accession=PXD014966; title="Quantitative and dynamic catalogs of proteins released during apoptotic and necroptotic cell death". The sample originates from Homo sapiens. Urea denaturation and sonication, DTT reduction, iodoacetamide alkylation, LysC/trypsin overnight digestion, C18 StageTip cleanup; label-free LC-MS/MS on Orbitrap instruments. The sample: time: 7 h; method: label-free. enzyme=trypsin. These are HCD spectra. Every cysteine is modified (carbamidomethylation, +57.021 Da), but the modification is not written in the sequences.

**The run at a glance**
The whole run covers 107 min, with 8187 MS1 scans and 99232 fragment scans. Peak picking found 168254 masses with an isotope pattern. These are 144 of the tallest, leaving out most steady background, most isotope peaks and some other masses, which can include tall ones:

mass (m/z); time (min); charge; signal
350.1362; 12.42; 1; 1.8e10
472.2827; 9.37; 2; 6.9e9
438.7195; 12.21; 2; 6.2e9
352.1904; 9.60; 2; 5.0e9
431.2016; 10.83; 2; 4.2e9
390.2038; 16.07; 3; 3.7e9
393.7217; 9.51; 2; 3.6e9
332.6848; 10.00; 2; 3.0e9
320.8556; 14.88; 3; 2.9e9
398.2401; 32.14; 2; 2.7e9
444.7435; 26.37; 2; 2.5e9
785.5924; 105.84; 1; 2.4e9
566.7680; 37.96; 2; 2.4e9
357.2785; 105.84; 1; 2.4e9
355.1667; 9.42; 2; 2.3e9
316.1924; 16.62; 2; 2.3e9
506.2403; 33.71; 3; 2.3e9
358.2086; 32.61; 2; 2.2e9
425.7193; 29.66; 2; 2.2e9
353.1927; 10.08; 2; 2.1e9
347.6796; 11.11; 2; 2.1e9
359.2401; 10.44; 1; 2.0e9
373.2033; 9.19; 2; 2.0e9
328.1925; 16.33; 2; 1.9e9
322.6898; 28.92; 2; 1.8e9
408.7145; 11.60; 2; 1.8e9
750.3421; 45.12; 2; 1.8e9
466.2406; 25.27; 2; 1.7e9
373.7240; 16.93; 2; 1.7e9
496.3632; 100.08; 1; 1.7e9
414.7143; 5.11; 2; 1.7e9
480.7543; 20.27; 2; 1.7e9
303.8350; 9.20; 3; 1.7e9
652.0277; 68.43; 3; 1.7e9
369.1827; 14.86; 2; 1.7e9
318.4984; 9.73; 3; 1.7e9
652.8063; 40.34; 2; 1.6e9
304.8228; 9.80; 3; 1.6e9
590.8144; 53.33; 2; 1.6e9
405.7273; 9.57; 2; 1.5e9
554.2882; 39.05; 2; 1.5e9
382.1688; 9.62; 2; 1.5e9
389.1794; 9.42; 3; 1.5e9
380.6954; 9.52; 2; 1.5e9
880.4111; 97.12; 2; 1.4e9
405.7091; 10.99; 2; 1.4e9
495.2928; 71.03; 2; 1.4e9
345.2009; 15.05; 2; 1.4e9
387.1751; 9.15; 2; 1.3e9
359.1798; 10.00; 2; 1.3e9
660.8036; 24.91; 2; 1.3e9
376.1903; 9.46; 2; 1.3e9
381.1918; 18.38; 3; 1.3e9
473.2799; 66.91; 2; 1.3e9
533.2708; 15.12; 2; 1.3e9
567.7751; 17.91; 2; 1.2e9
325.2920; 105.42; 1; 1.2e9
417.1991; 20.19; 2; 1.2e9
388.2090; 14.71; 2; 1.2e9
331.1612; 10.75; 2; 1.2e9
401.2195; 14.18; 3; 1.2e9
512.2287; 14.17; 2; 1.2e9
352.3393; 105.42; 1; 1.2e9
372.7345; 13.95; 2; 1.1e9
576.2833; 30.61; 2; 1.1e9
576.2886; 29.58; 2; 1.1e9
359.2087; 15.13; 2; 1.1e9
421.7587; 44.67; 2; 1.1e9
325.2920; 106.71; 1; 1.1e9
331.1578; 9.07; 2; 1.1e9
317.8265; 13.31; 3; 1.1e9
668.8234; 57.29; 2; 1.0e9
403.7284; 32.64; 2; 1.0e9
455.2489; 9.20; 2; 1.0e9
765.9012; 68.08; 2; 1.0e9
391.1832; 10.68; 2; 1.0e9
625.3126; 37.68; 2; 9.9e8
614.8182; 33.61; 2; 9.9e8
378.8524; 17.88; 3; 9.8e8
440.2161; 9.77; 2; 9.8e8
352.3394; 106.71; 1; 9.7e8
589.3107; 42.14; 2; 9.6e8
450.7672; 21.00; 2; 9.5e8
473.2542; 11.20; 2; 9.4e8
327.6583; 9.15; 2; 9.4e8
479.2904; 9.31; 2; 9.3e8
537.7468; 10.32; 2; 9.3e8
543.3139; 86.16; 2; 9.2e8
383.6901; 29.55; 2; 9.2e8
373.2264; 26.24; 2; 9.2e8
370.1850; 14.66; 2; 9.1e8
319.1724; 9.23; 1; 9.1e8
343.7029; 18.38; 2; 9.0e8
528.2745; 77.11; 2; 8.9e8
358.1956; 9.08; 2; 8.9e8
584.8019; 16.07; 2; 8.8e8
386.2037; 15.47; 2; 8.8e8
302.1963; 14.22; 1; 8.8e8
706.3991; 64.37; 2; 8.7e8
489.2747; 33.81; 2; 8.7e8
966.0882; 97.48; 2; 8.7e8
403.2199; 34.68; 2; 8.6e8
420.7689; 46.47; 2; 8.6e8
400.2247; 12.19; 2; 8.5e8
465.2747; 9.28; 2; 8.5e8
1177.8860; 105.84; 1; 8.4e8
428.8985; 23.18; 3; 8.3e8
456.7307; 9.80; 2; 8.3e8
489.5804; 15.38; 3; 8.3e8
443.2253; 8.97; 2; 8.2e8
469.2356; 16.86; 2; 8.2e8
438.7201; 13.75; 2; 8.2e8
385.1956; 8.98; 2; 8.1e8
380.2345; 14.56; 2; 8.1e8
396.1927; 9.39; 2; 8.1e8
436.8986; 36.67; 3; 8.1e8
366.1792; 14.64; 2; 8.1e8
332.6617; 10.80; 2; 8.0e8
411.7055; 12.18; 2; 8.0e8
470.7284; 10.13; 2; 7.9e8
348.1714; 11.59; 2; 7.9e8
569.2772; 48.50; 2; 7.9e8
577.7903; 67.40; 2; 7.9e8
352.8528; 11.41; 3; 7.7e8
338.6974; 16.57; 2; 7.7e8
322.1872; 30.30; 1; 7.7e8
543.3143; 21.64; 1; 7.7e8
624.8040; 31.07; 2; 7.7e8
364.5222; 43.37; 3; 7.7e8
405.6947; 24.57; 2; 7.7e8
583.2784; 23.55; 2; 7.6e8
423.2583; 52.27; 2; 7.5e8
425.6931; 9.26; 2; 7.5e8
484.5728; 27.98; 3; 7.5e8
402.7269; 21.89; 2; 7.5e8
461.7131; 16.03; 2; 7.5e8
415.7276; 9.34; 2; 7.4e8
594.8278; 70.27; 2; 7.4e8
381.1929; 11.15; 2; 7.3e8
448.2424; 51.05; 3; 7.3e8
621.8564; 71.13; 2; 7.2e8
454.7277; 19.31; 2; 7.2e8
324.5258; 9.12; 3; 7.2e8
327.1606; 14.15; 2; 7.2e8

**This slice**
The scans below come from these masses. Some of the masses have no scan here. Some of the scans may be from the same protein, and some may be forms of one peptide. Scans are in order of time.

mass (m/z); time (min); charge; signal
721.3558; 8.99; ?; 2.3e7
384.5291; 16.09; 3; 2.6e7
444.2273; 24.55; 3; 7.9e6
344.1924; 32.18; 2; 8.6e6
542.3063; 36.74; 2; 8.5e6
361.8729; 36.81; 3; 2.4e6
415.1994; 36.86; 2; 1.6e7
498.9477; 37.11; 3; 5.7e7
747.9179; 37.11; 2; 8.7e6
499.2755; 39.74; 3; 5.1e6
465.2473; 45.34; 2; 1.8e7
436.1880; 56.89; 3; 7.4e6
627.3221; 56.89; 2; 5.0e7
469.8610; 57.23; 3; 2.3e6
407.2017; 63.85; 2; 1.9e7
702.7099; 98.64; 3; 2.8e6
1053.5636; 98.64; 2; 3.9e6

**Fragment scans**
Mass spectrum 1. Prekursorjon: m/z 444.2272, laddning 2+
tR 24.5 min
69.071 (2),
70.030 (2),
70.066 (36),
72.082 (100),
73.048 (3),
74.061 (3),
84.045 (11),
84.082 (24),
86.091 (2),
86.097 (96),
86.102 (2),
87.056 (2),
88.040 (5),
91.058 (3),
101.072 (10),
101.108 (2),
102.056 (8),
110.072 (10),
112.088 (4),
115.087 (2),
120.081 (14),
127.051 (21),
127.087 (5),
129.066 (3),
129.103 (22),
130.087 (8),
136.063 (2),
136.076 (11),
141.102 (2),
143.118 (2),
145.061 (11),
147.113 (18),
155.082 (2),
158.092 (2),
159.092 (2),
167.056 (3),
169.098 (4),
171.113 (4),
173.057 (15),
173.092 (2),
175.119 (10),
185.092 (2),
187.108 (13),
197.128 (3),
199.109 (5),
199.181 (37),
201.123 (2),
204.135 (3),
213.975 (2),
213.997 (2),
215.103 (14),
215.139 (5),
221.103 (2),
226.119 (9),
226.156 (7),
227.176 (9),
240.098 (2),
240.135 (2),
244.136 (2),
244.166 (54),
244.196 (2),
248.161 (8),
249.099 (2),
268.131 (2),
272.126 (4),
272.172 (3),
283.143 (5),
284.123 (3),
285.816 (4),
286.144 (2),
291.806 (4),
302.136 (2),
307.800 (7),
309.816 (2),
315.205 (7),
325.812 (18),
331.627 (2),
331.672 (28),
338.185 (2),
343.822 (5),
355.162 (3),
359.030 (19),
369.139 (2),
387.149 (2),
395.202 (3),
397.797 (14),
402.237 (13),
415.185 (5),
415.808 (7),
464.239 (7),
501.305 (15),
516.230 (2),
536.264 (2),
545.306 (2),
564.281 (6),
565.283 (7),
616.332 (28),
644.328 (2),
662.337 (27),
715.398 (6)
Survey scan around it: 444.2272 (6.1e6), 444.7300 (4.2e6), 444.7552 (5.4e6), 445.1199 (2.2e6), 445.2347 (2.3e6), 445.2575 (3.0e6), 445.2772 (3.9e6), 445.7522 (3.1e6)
Match: GDVDVSAPK, 95%
From: Neuroblast differentiation-associated protein AHNAK (AHNAK, Q09666)
Fragment annotation:
  70.07 immonium P
  72.08 immonium V
  84.08 immonium K-NH3
  88.04 immonium D
  101.11 immonium K
  129.10 y1-H2O
  130.09 y1-NH3
  145.06 a2
  147.11 y1
  173.06 b2
  226.16 y2-H2O
  244.17 y2
  272.13 b3
  284.12 int. DVS-H2O
  302.14 int. DVS
  315.21 y3
  369.14 b4-H2O
  387.15 b4
  402.24 y4
  501.31 y5
  616.33 y6
  715.40 y7

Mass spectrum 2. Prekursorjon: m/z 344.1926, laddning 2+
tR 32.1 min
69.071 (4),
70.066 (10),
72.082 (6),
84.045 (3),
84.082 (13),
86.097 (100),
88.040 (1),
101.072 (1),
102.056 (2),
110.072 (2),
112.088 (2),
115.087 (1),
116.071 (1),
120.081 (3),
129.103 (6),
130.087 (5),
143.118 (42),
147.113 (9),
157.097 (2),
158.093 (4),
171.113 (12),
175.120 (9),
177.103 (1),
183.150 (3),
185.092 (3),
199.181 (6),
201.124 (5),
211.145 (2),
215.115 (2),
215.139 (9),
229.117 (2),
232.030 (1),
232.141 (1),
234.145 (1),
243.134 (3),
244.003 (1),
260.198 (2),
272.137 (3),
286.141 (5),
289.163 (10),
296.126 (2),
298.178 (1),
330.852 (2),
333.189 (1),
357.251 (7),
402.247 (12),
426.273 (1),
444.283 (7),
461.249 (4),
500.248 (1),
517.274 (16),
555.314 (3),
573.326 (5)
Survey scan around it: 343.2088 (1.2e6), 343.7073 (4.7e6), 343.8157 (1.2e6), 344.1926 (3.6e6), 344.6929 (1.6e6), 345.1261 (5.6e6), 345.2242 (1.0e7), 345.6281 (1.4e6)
Match: GLDLGGR, 98%
From: Neuroblast differentiation-associated protein AHNAK (AHNAK, Q09666)
Fragment annotation:
  86.10 immonium L/I
  88.04 immonium D
  112.09 immonium R-NH3
  143.12 a2
  158.09 y1-NH3
  171.11 b2
  175.12 y1
  201.12 int. LD-CO
  215.12 y2-NH3
  229.12 int. LD
  232.14 y2
  272.14 y3-NH3
  286.14 b3
  289.16 y3
  402.25 y4
  500.25 y5-NH3
  517.27 y5

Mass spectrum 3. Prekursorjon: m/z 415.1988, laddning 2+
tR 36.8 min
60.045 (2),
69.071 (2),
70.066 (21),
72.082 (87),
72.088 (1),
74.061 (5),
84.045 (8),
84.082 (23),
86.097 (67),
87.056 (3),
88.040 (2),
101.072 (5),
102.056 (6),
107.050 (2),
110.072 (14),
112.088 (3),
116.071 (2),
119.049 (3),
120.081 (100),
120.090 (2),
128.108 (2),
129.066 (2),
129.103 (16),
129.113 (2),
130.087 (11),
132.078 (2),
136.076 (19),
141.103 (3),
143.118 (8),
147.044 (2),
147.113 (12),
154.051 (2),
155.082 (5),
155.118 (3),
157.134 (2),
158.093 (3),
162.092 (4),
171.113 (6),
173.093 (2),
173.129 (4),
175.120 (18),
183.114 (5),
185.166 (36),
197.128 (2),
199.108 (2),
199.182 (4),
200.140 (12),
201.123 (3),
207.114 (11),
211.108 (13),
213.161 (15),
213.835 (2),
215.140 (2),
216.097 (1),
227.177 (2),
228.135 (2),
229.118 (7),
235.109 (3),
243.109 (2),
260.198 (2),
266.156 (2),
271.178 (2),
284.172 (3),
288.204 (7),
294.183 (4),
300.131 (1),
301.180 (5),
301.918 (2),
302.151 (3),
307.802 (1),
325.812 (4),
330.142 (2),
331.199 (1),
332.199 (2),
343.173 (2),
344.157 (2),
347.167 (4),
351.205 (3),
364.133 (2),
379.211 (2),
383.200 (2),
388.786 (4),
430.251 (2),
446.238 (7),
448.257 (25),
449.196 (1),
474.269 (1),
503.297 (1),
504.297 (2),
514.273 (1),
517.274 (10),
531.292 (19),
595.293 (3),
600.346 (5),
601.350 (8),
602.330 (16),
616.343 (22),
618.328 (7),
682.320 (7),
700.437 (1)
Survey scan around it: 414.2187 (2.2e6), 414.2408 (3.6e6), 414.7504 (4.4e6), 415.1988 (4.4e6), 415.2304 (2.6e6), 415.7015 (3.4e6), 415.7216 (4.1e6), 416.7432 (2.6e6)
Match: FSM[+15.9949]PGFK, 99%
From: Neuroblast differentiation-associated protein AHNAK (AHNAK, Q09666)
Fragment annotation:
  60.05 immonium S
  70.07 immonium P
  84.08 immonium K-NH3
  120.08 immonium F
  129.10 y1-H2O
  130.09 y1-NH3
  147.11 y1
  207.11 a2
  235.11 b2
  294.18 y2
  302.15 int. PGF
  351.21 y3
  364.13 b3-H2O
  383.20 precursor-CH4SO^2
  448.26 y4
  531.29 y5-CH4SO
  595.29 y5
  618.33 y6-CH4SO
  682.32 y6

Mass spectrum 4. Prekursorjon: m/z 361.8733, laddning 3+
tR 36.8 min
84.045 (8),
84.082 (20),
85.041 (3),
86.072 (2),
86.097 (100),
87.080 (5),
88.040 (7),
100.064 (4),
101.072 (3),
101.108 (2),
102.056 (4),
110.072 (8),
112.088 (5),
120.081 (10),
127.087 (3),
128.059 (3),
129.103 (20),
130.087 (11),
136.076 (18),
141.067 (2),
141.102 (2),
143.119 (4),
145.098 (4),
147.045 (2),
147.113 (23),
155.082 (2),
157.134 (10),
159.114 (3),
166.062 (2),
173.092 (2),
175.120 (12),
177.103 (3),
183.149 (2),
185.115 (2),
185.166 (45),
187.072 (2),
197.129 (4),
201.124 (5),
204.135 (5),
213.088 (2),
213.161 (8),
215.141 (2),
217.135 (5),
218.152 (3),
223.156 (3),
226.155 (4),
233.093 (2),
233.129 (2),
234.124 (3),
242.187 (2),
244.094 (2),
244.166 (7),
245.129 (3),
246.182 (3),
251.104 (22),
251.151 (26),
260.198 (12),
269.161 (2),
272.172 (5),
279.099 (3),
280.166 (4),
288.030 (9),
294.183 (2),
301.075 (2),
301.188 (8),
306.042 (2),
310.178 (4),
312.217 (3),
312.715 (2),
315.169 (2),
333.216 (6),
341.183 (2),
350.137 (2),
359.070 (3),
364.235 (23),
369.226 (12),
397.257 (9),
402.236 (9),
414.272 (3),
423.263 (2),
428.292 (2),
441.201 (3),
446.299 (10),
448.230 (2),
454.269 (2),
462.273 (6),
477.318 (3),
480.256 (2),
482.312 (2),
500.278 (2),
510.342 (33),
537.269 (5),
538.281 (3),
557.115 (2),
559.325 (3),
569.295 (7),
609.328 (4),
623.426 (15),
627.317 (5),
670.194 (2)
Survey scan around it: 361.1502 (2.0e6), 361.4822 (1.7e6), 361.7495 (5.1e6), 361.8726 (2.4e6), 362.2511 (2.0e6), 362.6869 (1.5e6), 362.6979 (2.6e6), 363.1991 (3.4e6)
Match: KPDIDITGPK, 99%
From: Neuroblast differentiation-associated protein AHNAK (AHNAK, Q09666)
Fragment annotation:
  84.08 immonium K-NH3
  86.10 immonium L/I
  88.04 immonium D
  101.11 a1
  129.10 y1-H2O
  130.09 y1-NH3
  147.11 y1
  226.16 b2
  244.17 y2
  301.19 y3
  341.18 b3
  402.24 y4
  441.20 int. PDID
  454.27 b4
  569.30 b5

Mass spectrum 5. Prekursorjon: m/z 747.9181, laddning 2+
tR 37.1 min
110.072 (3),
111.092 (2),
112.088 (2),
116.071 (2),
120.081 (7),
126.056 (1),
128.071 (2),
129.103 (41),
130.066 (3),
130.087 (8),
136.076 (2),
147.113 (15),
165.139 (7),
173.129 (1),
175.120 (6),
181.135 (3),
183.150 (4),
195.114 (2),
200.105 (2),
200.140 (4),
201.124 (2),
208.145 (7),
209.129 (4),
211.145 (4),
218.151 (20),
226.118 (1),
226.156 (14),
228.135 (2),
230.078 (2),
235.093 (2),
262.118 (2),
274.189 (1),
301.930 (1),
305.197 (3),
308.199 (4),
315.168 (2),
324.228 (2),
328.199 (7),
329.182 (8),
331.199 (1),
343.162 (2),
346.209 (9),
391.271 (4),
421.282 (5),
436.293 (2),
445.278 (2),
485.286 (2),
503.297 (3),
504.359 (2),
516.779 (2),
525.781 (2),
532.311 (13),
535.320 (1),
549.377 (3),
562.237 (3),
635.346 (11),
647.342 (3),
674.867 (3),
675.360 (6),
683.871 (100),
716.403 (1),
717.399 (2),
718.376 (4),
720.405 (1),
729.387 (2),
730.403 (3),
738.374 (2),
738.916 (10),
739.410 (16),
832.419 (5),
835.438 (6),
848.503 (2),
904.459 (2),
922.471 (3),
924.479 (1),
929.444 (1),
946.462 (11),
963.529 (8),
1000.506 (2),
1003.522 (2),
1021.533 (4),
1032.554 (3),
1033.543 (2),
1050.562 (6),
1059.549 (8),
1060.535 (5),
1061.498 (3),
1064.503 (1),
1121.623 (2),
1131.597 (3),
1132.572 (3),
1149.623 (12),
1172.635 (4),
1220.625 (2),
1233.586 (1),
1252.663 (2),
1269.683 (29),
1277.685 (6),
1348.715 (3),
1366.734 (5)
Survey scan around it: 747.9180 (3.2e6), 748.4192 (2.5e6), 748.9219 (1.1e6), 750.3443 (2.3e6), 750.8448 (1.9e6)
Match: KPPLLNNADSVQAK, 99%
From: Poly [ADP-ribose] polymerase 1 (PARP1, P09874)
Fragment annotation:
  129.10 y1-H2O
  130.09 y1-NH3
  147.11 y1
  183.15 int. PL-CO
  195.11 int. PP
  200.11 int. QA
  200.14 y2-H2O
  201.12 y2-NH3
  208.15 b2-H2O
  209.13 b2-NH3
  211.15 int. PL
  218.15 y2
  226.16 b2
  228.14 int. LN
  305.20 b3-H2O
  308.20 int. PPL
  315.17 int. SVQ
  324.23 int. PLL
  328.20 y3-H2O
  329.18 y3-NH3
  346.21 y3
  421.28 int. PPLL
  436.29 b4
  445.28 y4
  516.78 b10-H2O^2
  525.78 b10^2
  532.31 y5
  549.38 b5
  635.35 y12^2
  647.34 y6
  674.87 b13^2
  675.36 y13-NH3^2
  683.87 y13^2
  718.38 y7
  738.92 precursor-H2O^2
  739.41 precursor-NH3^2
  832.42 y8
  848.50 b8
  929.44 y9-NH3
  946.46 y9
  963.53 b9
  1032.55 b10-H2O
  1033.54 b10-NH3
  1050.56 b10
  1059.55 y10
  1149.62 b11
  1172.64 y11
  1252.66 y12-NH3
  1269.68 y12
  1277.69 b12
  1348.72 b13
  1366.73 y13

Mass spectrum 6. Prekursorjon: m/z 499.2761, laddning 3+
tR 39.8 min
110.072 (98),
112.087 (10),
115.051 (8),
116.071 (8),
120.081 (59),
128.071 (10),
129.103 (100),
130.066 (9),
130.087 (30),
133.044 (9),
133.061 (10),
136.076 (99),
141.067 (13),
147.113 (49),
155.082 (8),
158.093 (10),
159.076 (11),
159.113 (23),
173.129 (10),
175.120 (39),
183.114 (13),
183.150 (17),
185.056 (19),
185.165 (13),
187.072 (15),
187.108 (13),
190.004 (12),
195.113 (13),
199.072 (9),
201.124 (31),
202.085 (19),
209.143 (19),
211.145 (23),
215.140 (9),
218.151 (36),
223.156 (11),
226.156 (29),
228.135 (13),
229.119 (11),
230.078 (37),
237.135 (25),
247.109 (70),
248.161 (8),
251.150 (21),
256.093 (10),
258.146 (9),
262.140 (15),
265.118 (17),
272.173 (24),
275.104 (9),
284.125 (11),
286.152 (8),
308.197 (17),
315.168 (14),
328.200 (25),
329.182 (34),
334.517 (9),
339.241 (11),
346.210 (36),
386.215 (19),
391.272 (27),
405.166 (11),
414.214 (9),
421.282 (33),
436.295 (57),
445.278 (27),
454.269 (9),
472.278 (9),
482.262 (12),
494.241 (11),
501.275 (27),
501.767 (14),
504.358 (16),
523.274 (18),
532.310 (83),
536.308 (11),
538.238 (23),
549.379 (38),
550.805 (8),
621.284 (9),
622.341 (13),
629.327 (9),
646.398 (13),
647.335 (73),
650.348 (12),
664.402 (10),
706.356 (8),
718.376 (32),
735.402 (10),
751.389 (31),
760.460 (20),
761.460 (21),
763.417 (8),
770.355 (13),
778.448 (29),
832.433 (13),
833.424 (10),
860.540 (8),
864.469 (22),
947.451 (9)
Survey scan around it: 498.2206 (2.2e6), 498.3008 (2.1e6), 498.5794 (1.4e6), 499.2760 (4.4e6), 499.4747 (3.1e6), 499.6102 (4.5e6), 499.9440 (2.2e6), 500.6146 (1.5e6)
Relative to scan 5, the neutral mass is about 0.98 Da heavier. Recurring here: scan 5's b5, y1, y2, y3, y4, y5, y6 and y7. Shifted by that mass: scan 5's y9 to 947.45.
Match: KPPLLN[+0.9840]NADSVQAK, 90%; or KPPLLNN[+0.9840]ADSVQAK, 10%
From: Poly [ADP-ribose] polymerase 1 (PARP1, P09874)
Fragment annotation (top candidate):
  129.10 y1-H2O
  130.09 y1-NH3
  147.11 y1
  201.12 y2-NH3
  218.15 y2
  226.16 b2
  258.15 y5-NH3^2
  308.20 int. PPL
  315.17 y6-H2O^2
  328.20 y3-H2O
  329.18 y3-NH3
  346.21 y3
  421.28 int. PPLL
  436.30 b4
  445.28 y4
  532.31 y5
  536.31 int. PPLLN[+0.9840]
  549.38 b5
  629.33 y6-H2O
  646.40 b6-H2O
  647.34 y6
  650.35 int. PPLLN[+0.9840]N
  664.40 b6
  718.38 y7
  778.45 b7
  947.45 y9

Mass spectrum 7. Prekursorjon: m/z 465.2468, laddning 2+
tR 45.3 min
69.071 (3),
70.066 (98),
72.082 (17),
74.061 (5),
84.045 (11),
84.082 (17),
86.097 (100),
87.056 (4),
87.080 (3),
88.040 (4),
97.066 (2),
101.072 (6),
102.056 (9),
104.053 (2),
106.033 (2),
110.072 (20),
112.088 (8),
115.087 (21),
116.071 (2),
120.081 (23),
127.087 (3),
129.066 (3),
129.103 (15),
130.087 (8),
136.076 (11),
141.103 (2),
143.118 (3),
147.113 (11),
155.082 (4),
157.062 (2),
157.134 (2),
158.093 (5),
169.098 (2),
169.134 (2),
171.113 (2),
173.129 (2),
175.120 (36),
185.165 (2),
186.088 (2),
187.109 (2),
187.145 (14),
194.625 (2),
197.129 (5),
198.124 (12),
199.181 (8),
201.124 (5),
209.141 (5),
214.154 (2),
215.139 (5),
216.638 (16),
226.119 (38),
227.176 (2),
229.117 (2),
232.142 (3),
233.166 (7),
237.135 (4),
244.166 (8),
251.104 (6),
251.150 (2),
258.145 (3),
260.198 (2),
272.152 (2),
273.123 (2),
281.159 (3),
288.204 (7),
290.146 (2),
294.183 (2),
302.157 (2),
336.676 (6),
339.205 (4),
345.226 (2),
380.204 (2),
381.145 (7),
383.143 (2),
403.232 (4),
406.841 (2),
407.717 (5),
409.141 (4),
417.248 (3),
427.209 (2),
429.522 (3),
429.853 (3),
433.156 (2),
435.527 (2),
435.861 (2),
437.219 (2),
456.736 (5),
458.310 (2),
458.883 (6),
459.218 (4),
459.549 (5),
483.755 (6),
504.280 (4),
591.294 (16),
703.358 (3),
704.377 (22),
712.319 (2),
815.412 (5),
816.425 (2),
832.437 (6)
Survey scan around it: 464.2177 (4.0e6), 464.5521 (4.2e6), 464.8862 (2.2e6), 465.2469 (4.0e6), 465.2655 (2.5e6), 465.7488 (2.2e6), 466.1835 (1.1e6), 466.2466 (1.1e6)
Match: PQLGMIDR, 98%
From: Poly [ADP-ribose] polymerase 1 (PARP1, P09874)
Fragment annotation:
  70.07 immonium P
  84.05 immonium Q-NH3
  86.10 immonium L/I
  88.04 immonium D
  101.07 immonium Q
  104.05 immonium M
  112.09 immonium R-NH3
  143.12 int. LG-CO
  158.09 y1-NH3
  171.11 int. LG
  175.12 y1
  198.12 a2
  201.12 int. ID-CO
  226.12 b2
  229.12 int. ID
  273.12 y2-NH3
  290.15 y2
  302.16 int. LGM
  339.21 b3
  403.23 y3
  407.72 y7-H2O^2
  456.74 precursor-NH3^2
  591.29 y5
  704.38 y6
  815.41 y7-NH3
  832.44 y7

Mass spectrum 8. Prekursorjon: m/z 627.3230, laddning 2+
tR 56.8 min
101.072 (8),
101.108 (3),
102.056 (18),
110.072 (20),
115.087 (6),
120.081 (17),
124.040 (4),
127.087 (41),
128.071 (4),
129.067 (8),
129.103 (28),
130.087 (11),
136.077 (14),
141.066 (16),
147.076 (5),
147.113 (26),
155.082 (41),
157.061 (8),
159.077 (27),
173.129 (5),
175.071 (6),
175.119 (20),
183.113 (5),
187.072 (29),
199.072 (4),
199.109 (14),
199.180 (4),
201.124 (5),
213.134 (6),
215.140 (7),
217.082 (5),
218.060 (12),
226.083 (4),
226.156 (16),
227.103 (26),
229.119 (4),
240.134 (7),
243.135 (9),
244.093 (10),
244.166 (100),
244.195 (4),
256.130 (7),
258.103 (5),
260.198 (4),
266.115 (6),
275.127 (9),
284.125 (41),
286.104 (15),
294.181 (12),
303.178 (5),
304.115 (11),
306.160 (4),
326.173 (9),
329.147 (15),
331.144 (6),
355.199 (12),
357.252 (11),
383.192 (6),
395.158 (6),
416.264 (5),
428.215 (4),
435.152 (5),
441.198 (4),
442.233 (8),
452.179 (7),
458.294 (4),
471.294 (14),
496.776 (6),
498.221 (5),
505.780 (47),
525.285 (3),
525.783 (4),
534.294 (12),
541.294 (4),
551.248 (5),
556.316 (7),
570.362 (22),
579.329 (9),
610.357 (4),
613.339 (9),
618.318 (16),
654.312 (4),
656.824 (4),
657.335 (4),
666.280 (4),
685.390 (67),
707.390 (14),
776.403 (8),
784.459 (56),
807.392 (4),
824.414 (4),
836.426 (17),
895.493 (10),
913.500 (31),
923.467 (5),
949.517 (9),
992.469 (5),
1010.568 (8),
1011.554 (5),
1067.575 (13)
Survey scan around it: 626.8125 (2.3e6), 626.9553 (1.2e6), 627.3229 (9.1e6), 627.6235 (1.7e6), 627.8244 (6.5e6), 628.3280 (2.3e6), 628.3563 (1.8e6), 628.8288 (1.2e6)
Match: GEGPEVDVNLPK, 99%
From: Neuroblast differentiation-associated protein AHNAK (AHNAK, Q09666)
Fragment annotation:
  101.11 immonium K
  102.06 immonium E
  127.09 int. GP-CO
  129.10 y1-H2O
  130.09 y1-NH3
  147.11 y1
  155.08 int. GP
  159.08 a2
  187.07 b2
  199.11 int. PE-CO
  201.12 int. EV-CO
  226.08 b3-H2O
  226.16 y2-H2O
  227.10 int. PE
  229.12 int. EV
  244.09 b3
  244.17 y2
  266.12 int. EGP-H2O
  284.13 int. EGP
  326.17 int. PEV
  329.15 int. DVN
  357.25 y3
  383.19 int. GPEV
  428.22 int. VDVN
  441.20 int. PEVD
  442.23 int. DVNL
  452.18 b5-H2O
  471.29 y4
  496.78 y9-H2O^2
  505.78 y9^2
  525.29 y10-H2O^2
  525.78 y10-NH3^2
  534.29 y10^2
  551.25 b6-H2O
  570.36 y5
  618.32 precursor-H2O^2
  654.31 int. PEVDVN
  666.28 b7-H2O
  685.39 y6
  784.46 y7
  895.49 y8-H2O
  913.50 y8
  992.47 b10-H2O
  1067.58 y10

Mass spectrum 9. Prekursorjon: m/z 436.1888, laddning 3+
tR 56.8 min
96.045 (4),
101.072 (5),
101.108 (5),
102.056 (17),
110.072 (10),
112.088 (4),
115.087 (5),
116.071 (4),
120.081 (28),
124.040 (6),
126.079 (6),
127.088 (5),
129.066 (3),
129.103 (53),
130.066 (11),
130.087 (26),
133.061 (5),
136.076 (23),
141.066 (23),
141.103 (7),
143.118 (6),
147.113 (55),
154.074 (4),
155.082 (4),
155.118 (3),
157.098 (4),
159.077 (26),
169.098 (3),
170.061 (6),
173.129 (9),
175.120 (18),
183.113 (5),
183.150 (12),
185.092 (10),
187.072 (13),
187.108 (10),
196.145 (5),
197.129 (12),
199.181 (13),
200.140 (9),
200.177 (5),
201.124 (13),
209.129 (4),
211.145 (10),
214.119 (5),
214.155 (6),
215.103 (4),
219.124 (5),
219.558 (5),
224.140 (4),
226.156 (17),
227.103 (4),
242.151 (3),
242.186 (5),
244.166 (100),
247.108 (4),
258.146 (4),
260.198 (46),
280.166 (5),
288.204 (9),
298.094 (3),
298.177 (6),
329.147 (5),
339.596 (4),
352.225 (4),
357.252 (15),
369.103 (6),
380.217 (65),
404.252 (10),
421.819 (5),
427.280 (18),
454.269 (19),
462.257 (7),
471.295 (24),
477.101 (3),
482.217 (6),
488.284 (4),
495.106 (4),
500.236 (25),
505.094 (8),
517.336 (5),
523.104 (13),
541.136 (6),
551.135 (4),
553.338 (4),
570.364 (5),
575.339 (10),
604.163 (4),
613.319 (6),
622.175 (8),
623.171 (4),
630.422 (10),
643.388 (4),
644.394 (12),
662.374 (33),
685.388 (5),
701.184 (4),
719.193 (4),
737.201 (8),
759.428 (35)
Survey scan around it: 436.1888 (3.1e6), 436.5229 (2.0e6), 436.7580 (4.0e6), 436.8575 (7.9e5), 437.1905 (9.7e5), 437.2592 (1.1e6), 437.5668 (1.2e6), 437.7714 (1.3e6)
Compared with scan 8, the neutral mass is about 52.91 Da heavier. The peaks in common include that scan's b2, y1, y2, y3, y4, y5 and y6.
Match: GEGPEVDVNLPK plus an iron(III) ion in place of three protons (+52.911 Da), site not determined, 90%
From: Neuroblast differentiation-associated protein AHNAK (AHNAK, Q09666)
Fragment annotation:
  101.11 immonium K
  102.06 immonium E
  129.10 y1-H2O
  130.09 y1-NH3
  147.11 y1
  159.08 a2
  187.07 b2
  226.16 y2-H2O
  244.17 y2
  329.15 int. DVN
  357.25 y3
  454.27 y4-NH3
  471.30 y4
  495.11 a5
  505.09 b5-H2O
  523.10 b5
  553.34 y5-NH3
  570.36 y5
  604.16 b6-H2O
  622.18 b6
  685.39 y6
  719.19 b7-H2O
  737.20 b7

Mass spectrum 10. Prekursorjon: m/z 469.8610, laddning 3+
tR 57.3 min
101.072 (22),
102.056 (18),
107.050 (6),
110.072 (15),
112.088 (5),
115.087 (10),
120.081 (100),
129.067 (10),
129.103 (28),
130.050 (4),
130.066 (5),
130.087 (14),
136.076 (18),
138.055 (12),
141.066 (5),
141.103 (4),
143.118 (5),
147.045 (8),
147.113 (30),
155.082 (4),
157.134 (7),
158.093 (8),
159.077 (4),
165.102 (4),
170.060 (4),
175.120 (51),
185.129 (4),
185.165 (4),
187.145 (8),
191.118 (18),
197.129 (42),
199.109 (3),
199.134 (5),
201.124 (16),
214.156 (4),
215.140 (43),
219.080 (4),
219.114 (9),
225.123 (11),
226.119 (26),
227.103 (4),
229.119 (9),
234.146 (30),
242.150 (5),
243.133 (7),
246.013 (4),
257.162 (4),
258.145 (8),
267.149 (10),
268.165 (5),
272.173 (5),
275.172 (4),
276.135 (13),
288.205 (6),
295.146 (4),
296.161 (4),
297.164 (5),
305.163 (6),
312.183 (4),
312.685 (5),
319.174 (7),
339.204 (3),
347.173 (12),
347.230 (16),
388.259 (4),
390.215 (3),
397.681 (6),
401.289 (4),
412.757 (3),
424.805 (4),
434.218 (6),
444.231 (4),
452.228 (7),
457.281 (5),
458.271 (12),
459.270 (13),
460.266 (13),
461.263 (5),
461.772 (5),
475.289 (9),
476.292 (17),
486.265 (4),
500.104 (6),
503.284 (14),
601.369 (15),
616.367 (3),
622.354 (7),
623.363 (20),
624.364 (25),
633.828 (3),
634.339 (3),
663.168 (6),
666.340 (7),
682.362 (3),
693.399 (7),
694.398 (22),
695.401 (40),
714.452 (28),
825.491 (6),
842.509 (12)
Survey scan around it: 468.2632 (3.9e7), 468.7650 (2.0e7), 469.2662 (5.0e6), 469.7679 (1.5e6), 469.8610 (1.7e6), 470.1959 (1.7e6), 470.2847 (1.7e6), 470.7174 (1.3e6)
Match: AM[+15.9949]VEYEIDLQK, carrying an iron(III) ion in place of three protons (+52.911 Da) at an undetermined site, 40%
From: Poly [ADP-ribose] polymerase 1 (PARP1, P09874), if the peptide is right
Fragment annotation:
  101.07 immonium Q
  102.06 immonium E
  129.10 y1-H2O
  130.09 y1-NH3
  136.08 immonium Y
  147.11 y1
  155.08 b2-CH4SO
  219.08 b2
  257.16 y2-H2O
  258.15 y2-NH3
  275.17 y2
  388.26 y3
  500.10 b4
  503.28 y4
  616.37 y5
  663.17 b5

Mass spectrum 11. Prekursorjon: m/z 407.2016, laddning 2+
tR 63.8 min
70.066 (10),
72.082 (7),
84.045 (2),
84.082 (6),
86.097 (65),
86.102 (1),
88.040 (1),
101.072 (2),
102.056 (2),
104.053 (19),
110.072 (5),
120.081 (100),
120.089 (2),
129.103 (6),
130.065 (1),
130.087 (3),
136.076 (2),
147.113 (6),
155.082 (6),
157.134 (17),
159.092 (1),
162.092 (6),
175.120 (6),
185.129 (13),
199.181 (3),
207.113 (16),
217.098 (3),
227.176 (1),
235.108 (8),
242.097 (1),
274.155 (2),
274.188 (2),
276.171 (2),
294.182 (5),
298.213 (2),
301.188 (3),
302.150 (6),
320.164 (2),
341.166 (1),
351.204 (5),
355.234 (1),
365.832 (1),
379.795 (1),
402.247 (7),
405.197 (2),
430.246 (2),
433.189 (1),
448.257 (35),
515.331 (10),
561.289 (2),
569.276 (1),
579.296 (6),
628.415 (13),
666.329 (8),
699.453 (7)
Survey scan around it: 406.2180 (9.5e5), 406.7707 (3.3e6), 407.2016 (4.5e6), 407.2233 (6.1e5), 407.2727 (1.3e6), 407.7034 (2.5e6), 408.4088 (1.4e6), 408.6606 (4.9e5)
Compared with scan 3, this peptide measures about 15.99 Da lighter. The peaks in common include scan 3's b2, y1, y2, y3 and y4. Moved by the same mass: scan 3's y5 to 579.30, y6 to 666.33.
Match: FSMPGFK, 99%
From: Neuroblast differentiation-associated protein AHNAK (AHNAK, Q09666)
Fragment annotation:
  70.07 immonium P
  84.08 immonium K-NH3
  104.05 immonium M
  120.08 immonium F
  129.10 y1-H2O
  130.09 y1-NH3
  147.11 y1
  155.08 int. PG
  207.11 a2
  217.10 b2-H2O
  235.11 b2
  276.17 y2-H2O
  294.18 y2
  302.15 int. PGF
  351.20 y3
  430.25 y4-H2O
  433.19 int. MPGF
  448.26 y4
  579.30 y5
  666.33 y6

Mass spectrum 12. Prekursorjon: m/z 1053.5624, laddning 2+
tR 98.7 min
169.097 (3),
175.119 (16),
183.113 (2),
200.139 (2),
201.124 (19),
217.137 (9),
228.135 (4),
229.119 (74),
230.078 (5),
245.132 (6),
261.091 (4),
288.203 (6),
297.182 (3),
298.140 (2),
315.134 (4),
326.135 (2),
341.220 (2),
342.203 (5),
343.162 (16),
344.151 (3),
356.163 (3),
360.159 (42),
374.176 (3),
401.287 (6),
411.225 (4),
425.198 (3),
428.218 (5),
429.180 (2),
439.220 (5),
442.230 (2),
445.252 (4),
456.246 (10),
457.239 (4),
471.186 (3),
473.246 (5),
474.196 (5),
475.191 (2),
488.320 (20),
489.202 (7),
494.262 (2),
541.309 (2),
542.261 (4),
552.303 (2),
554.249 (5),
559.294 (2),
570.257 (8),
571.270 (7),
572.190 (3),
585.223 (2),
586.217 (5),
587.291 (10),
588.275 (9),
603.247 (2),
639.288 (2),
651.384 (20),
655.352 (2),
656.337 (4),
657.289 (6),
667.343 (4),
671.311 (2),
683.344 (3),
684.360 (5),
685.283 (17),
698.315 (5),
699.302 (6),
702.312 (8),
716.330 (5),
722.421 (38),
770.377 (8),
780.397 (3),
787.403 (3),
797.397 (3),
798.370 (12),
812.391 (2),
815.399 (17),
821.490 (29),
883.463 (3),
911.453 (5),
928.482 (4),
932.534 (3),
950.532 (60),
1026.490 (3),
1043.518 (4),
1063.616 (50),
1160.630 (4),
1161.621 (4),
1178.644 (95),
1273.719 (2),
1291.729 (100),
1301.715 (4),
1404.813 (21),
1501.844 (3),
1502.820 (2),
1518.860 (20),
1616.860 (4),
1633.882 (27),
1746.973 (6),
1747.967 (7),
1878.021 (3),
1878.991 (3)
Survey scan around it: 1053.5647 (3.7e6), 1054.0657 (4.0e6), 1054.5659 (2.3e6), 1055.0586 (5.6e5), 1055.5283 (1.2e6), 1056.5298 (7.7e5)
Match: VEMLDNLLDIEVAYSLLR, 99%
From: Poly [ADP-ribose] polymerase 1 (PARP1, P09874)
Fragment annotation:
  175.12 y1
  200.14 int. NL-CO
  201.12 a2
  217.14 int. ML-CO
  228.14 int. NL
  229.12 b2
  230.08 int. DN
  245.13 int. ML
  261.09 int. EM
  288.20 y2
  341.22 int. NLL
  342.20 int. LLD
  343.16 int. LDN
  356.16 int. EML-H2O
  360.16 b3
  374.18 int. EML
  401.29 y3
  445.25 a4
  456.25 int. LDNL
  473.25 b4
  488.32 y4
  489.20 int. EMLD
  570.26 b5-H2O
  588.28 b5
  651.38 y5
  685.28 b6-NH3
  702.31 b6
  722.42 y6
  787.40 a7
  798.37 b7-NH3
  815.40 b7
  821.49 y7
  911.45 b8-NH3
  928.48 b8
  950.53 y8
  1026.49 b9-NH3
  1043.52 b9
  1063.62 y9
  1160.63 y10-H2O
  1161.62 y10-NH3
  1178.64 y10
  1273.72 y11-H2O
  1291.73 y11
  1404.81 y12
  1518.86 y13
  1616.86 y14-NH3
  1633.88 y14
  1746.97 y15
  1747.97 y15 isotope
  1878.02 y16

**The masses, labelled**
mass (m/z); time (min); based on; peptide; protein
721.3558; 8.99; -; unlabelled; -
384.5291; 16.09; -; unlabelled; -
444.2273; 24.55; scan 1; GDVDVSAPK; AHNAK
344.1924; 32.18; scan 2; GLDLGGR; AHNAK
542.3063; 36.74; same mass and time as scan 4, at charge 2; KPDIDITGPK; AHNAK
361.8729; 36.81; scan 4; KPDIDITGPK; AHNAK
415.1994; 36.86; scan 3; FSM[+15.9949]PGFK; AHNAK
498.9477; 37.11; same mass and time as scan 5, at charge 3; KPPLLNNADSVQAK; PARP1
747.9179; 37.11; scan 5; KPPLLNNADSVQAK; PARP1
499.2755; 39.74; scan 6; KPPLLN[+0.9840]NADSVQAK (site uncertain); PARP1
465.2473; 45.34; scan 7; PQLGMIDR; PARP1
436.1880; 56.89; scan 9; GEGPEVDVNLPK, carrying an iron(III) ion in place of three protons (+52.911 Da) at an undetermined site; AHNAK
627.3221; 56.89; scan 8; GEGPEVDVNLPK; AHNAK
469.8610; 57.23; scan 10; AM[+15.9949]VEYEIDLQK with an iron(III) ion in place of three protons (+52.911 Da) (unlocalised) (only a guess); PARP1, if the peptide is right
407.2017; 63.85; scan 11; FSMPGFK; AHNAK
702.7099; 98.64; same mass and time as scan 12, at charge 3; VEMLDNLLDIEVAYSLLR; PARP1
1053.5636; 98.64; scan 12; VEMLDNLLDIEVAYSLLR; PARP1

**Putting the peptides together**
- Scans 1, 2, 3, 4, 8, 9 and 11: 5 peptides of Neuroblast differentiation-associated protein AHNAK (AHNAK, Q09666). These scans cover residues 264-270, 885-891, 1141-1152, 2328-2336 and 3375-3384 of its 5890 residues.
- Scans 5, 6, 7 and 12: 3 peptides of Poly [ADP-ribose] polymerase 1 (PARP1, P09874). These scans cover residues 149-156 and 748-779 of its 1014 residues. Scan 10 may belong here too.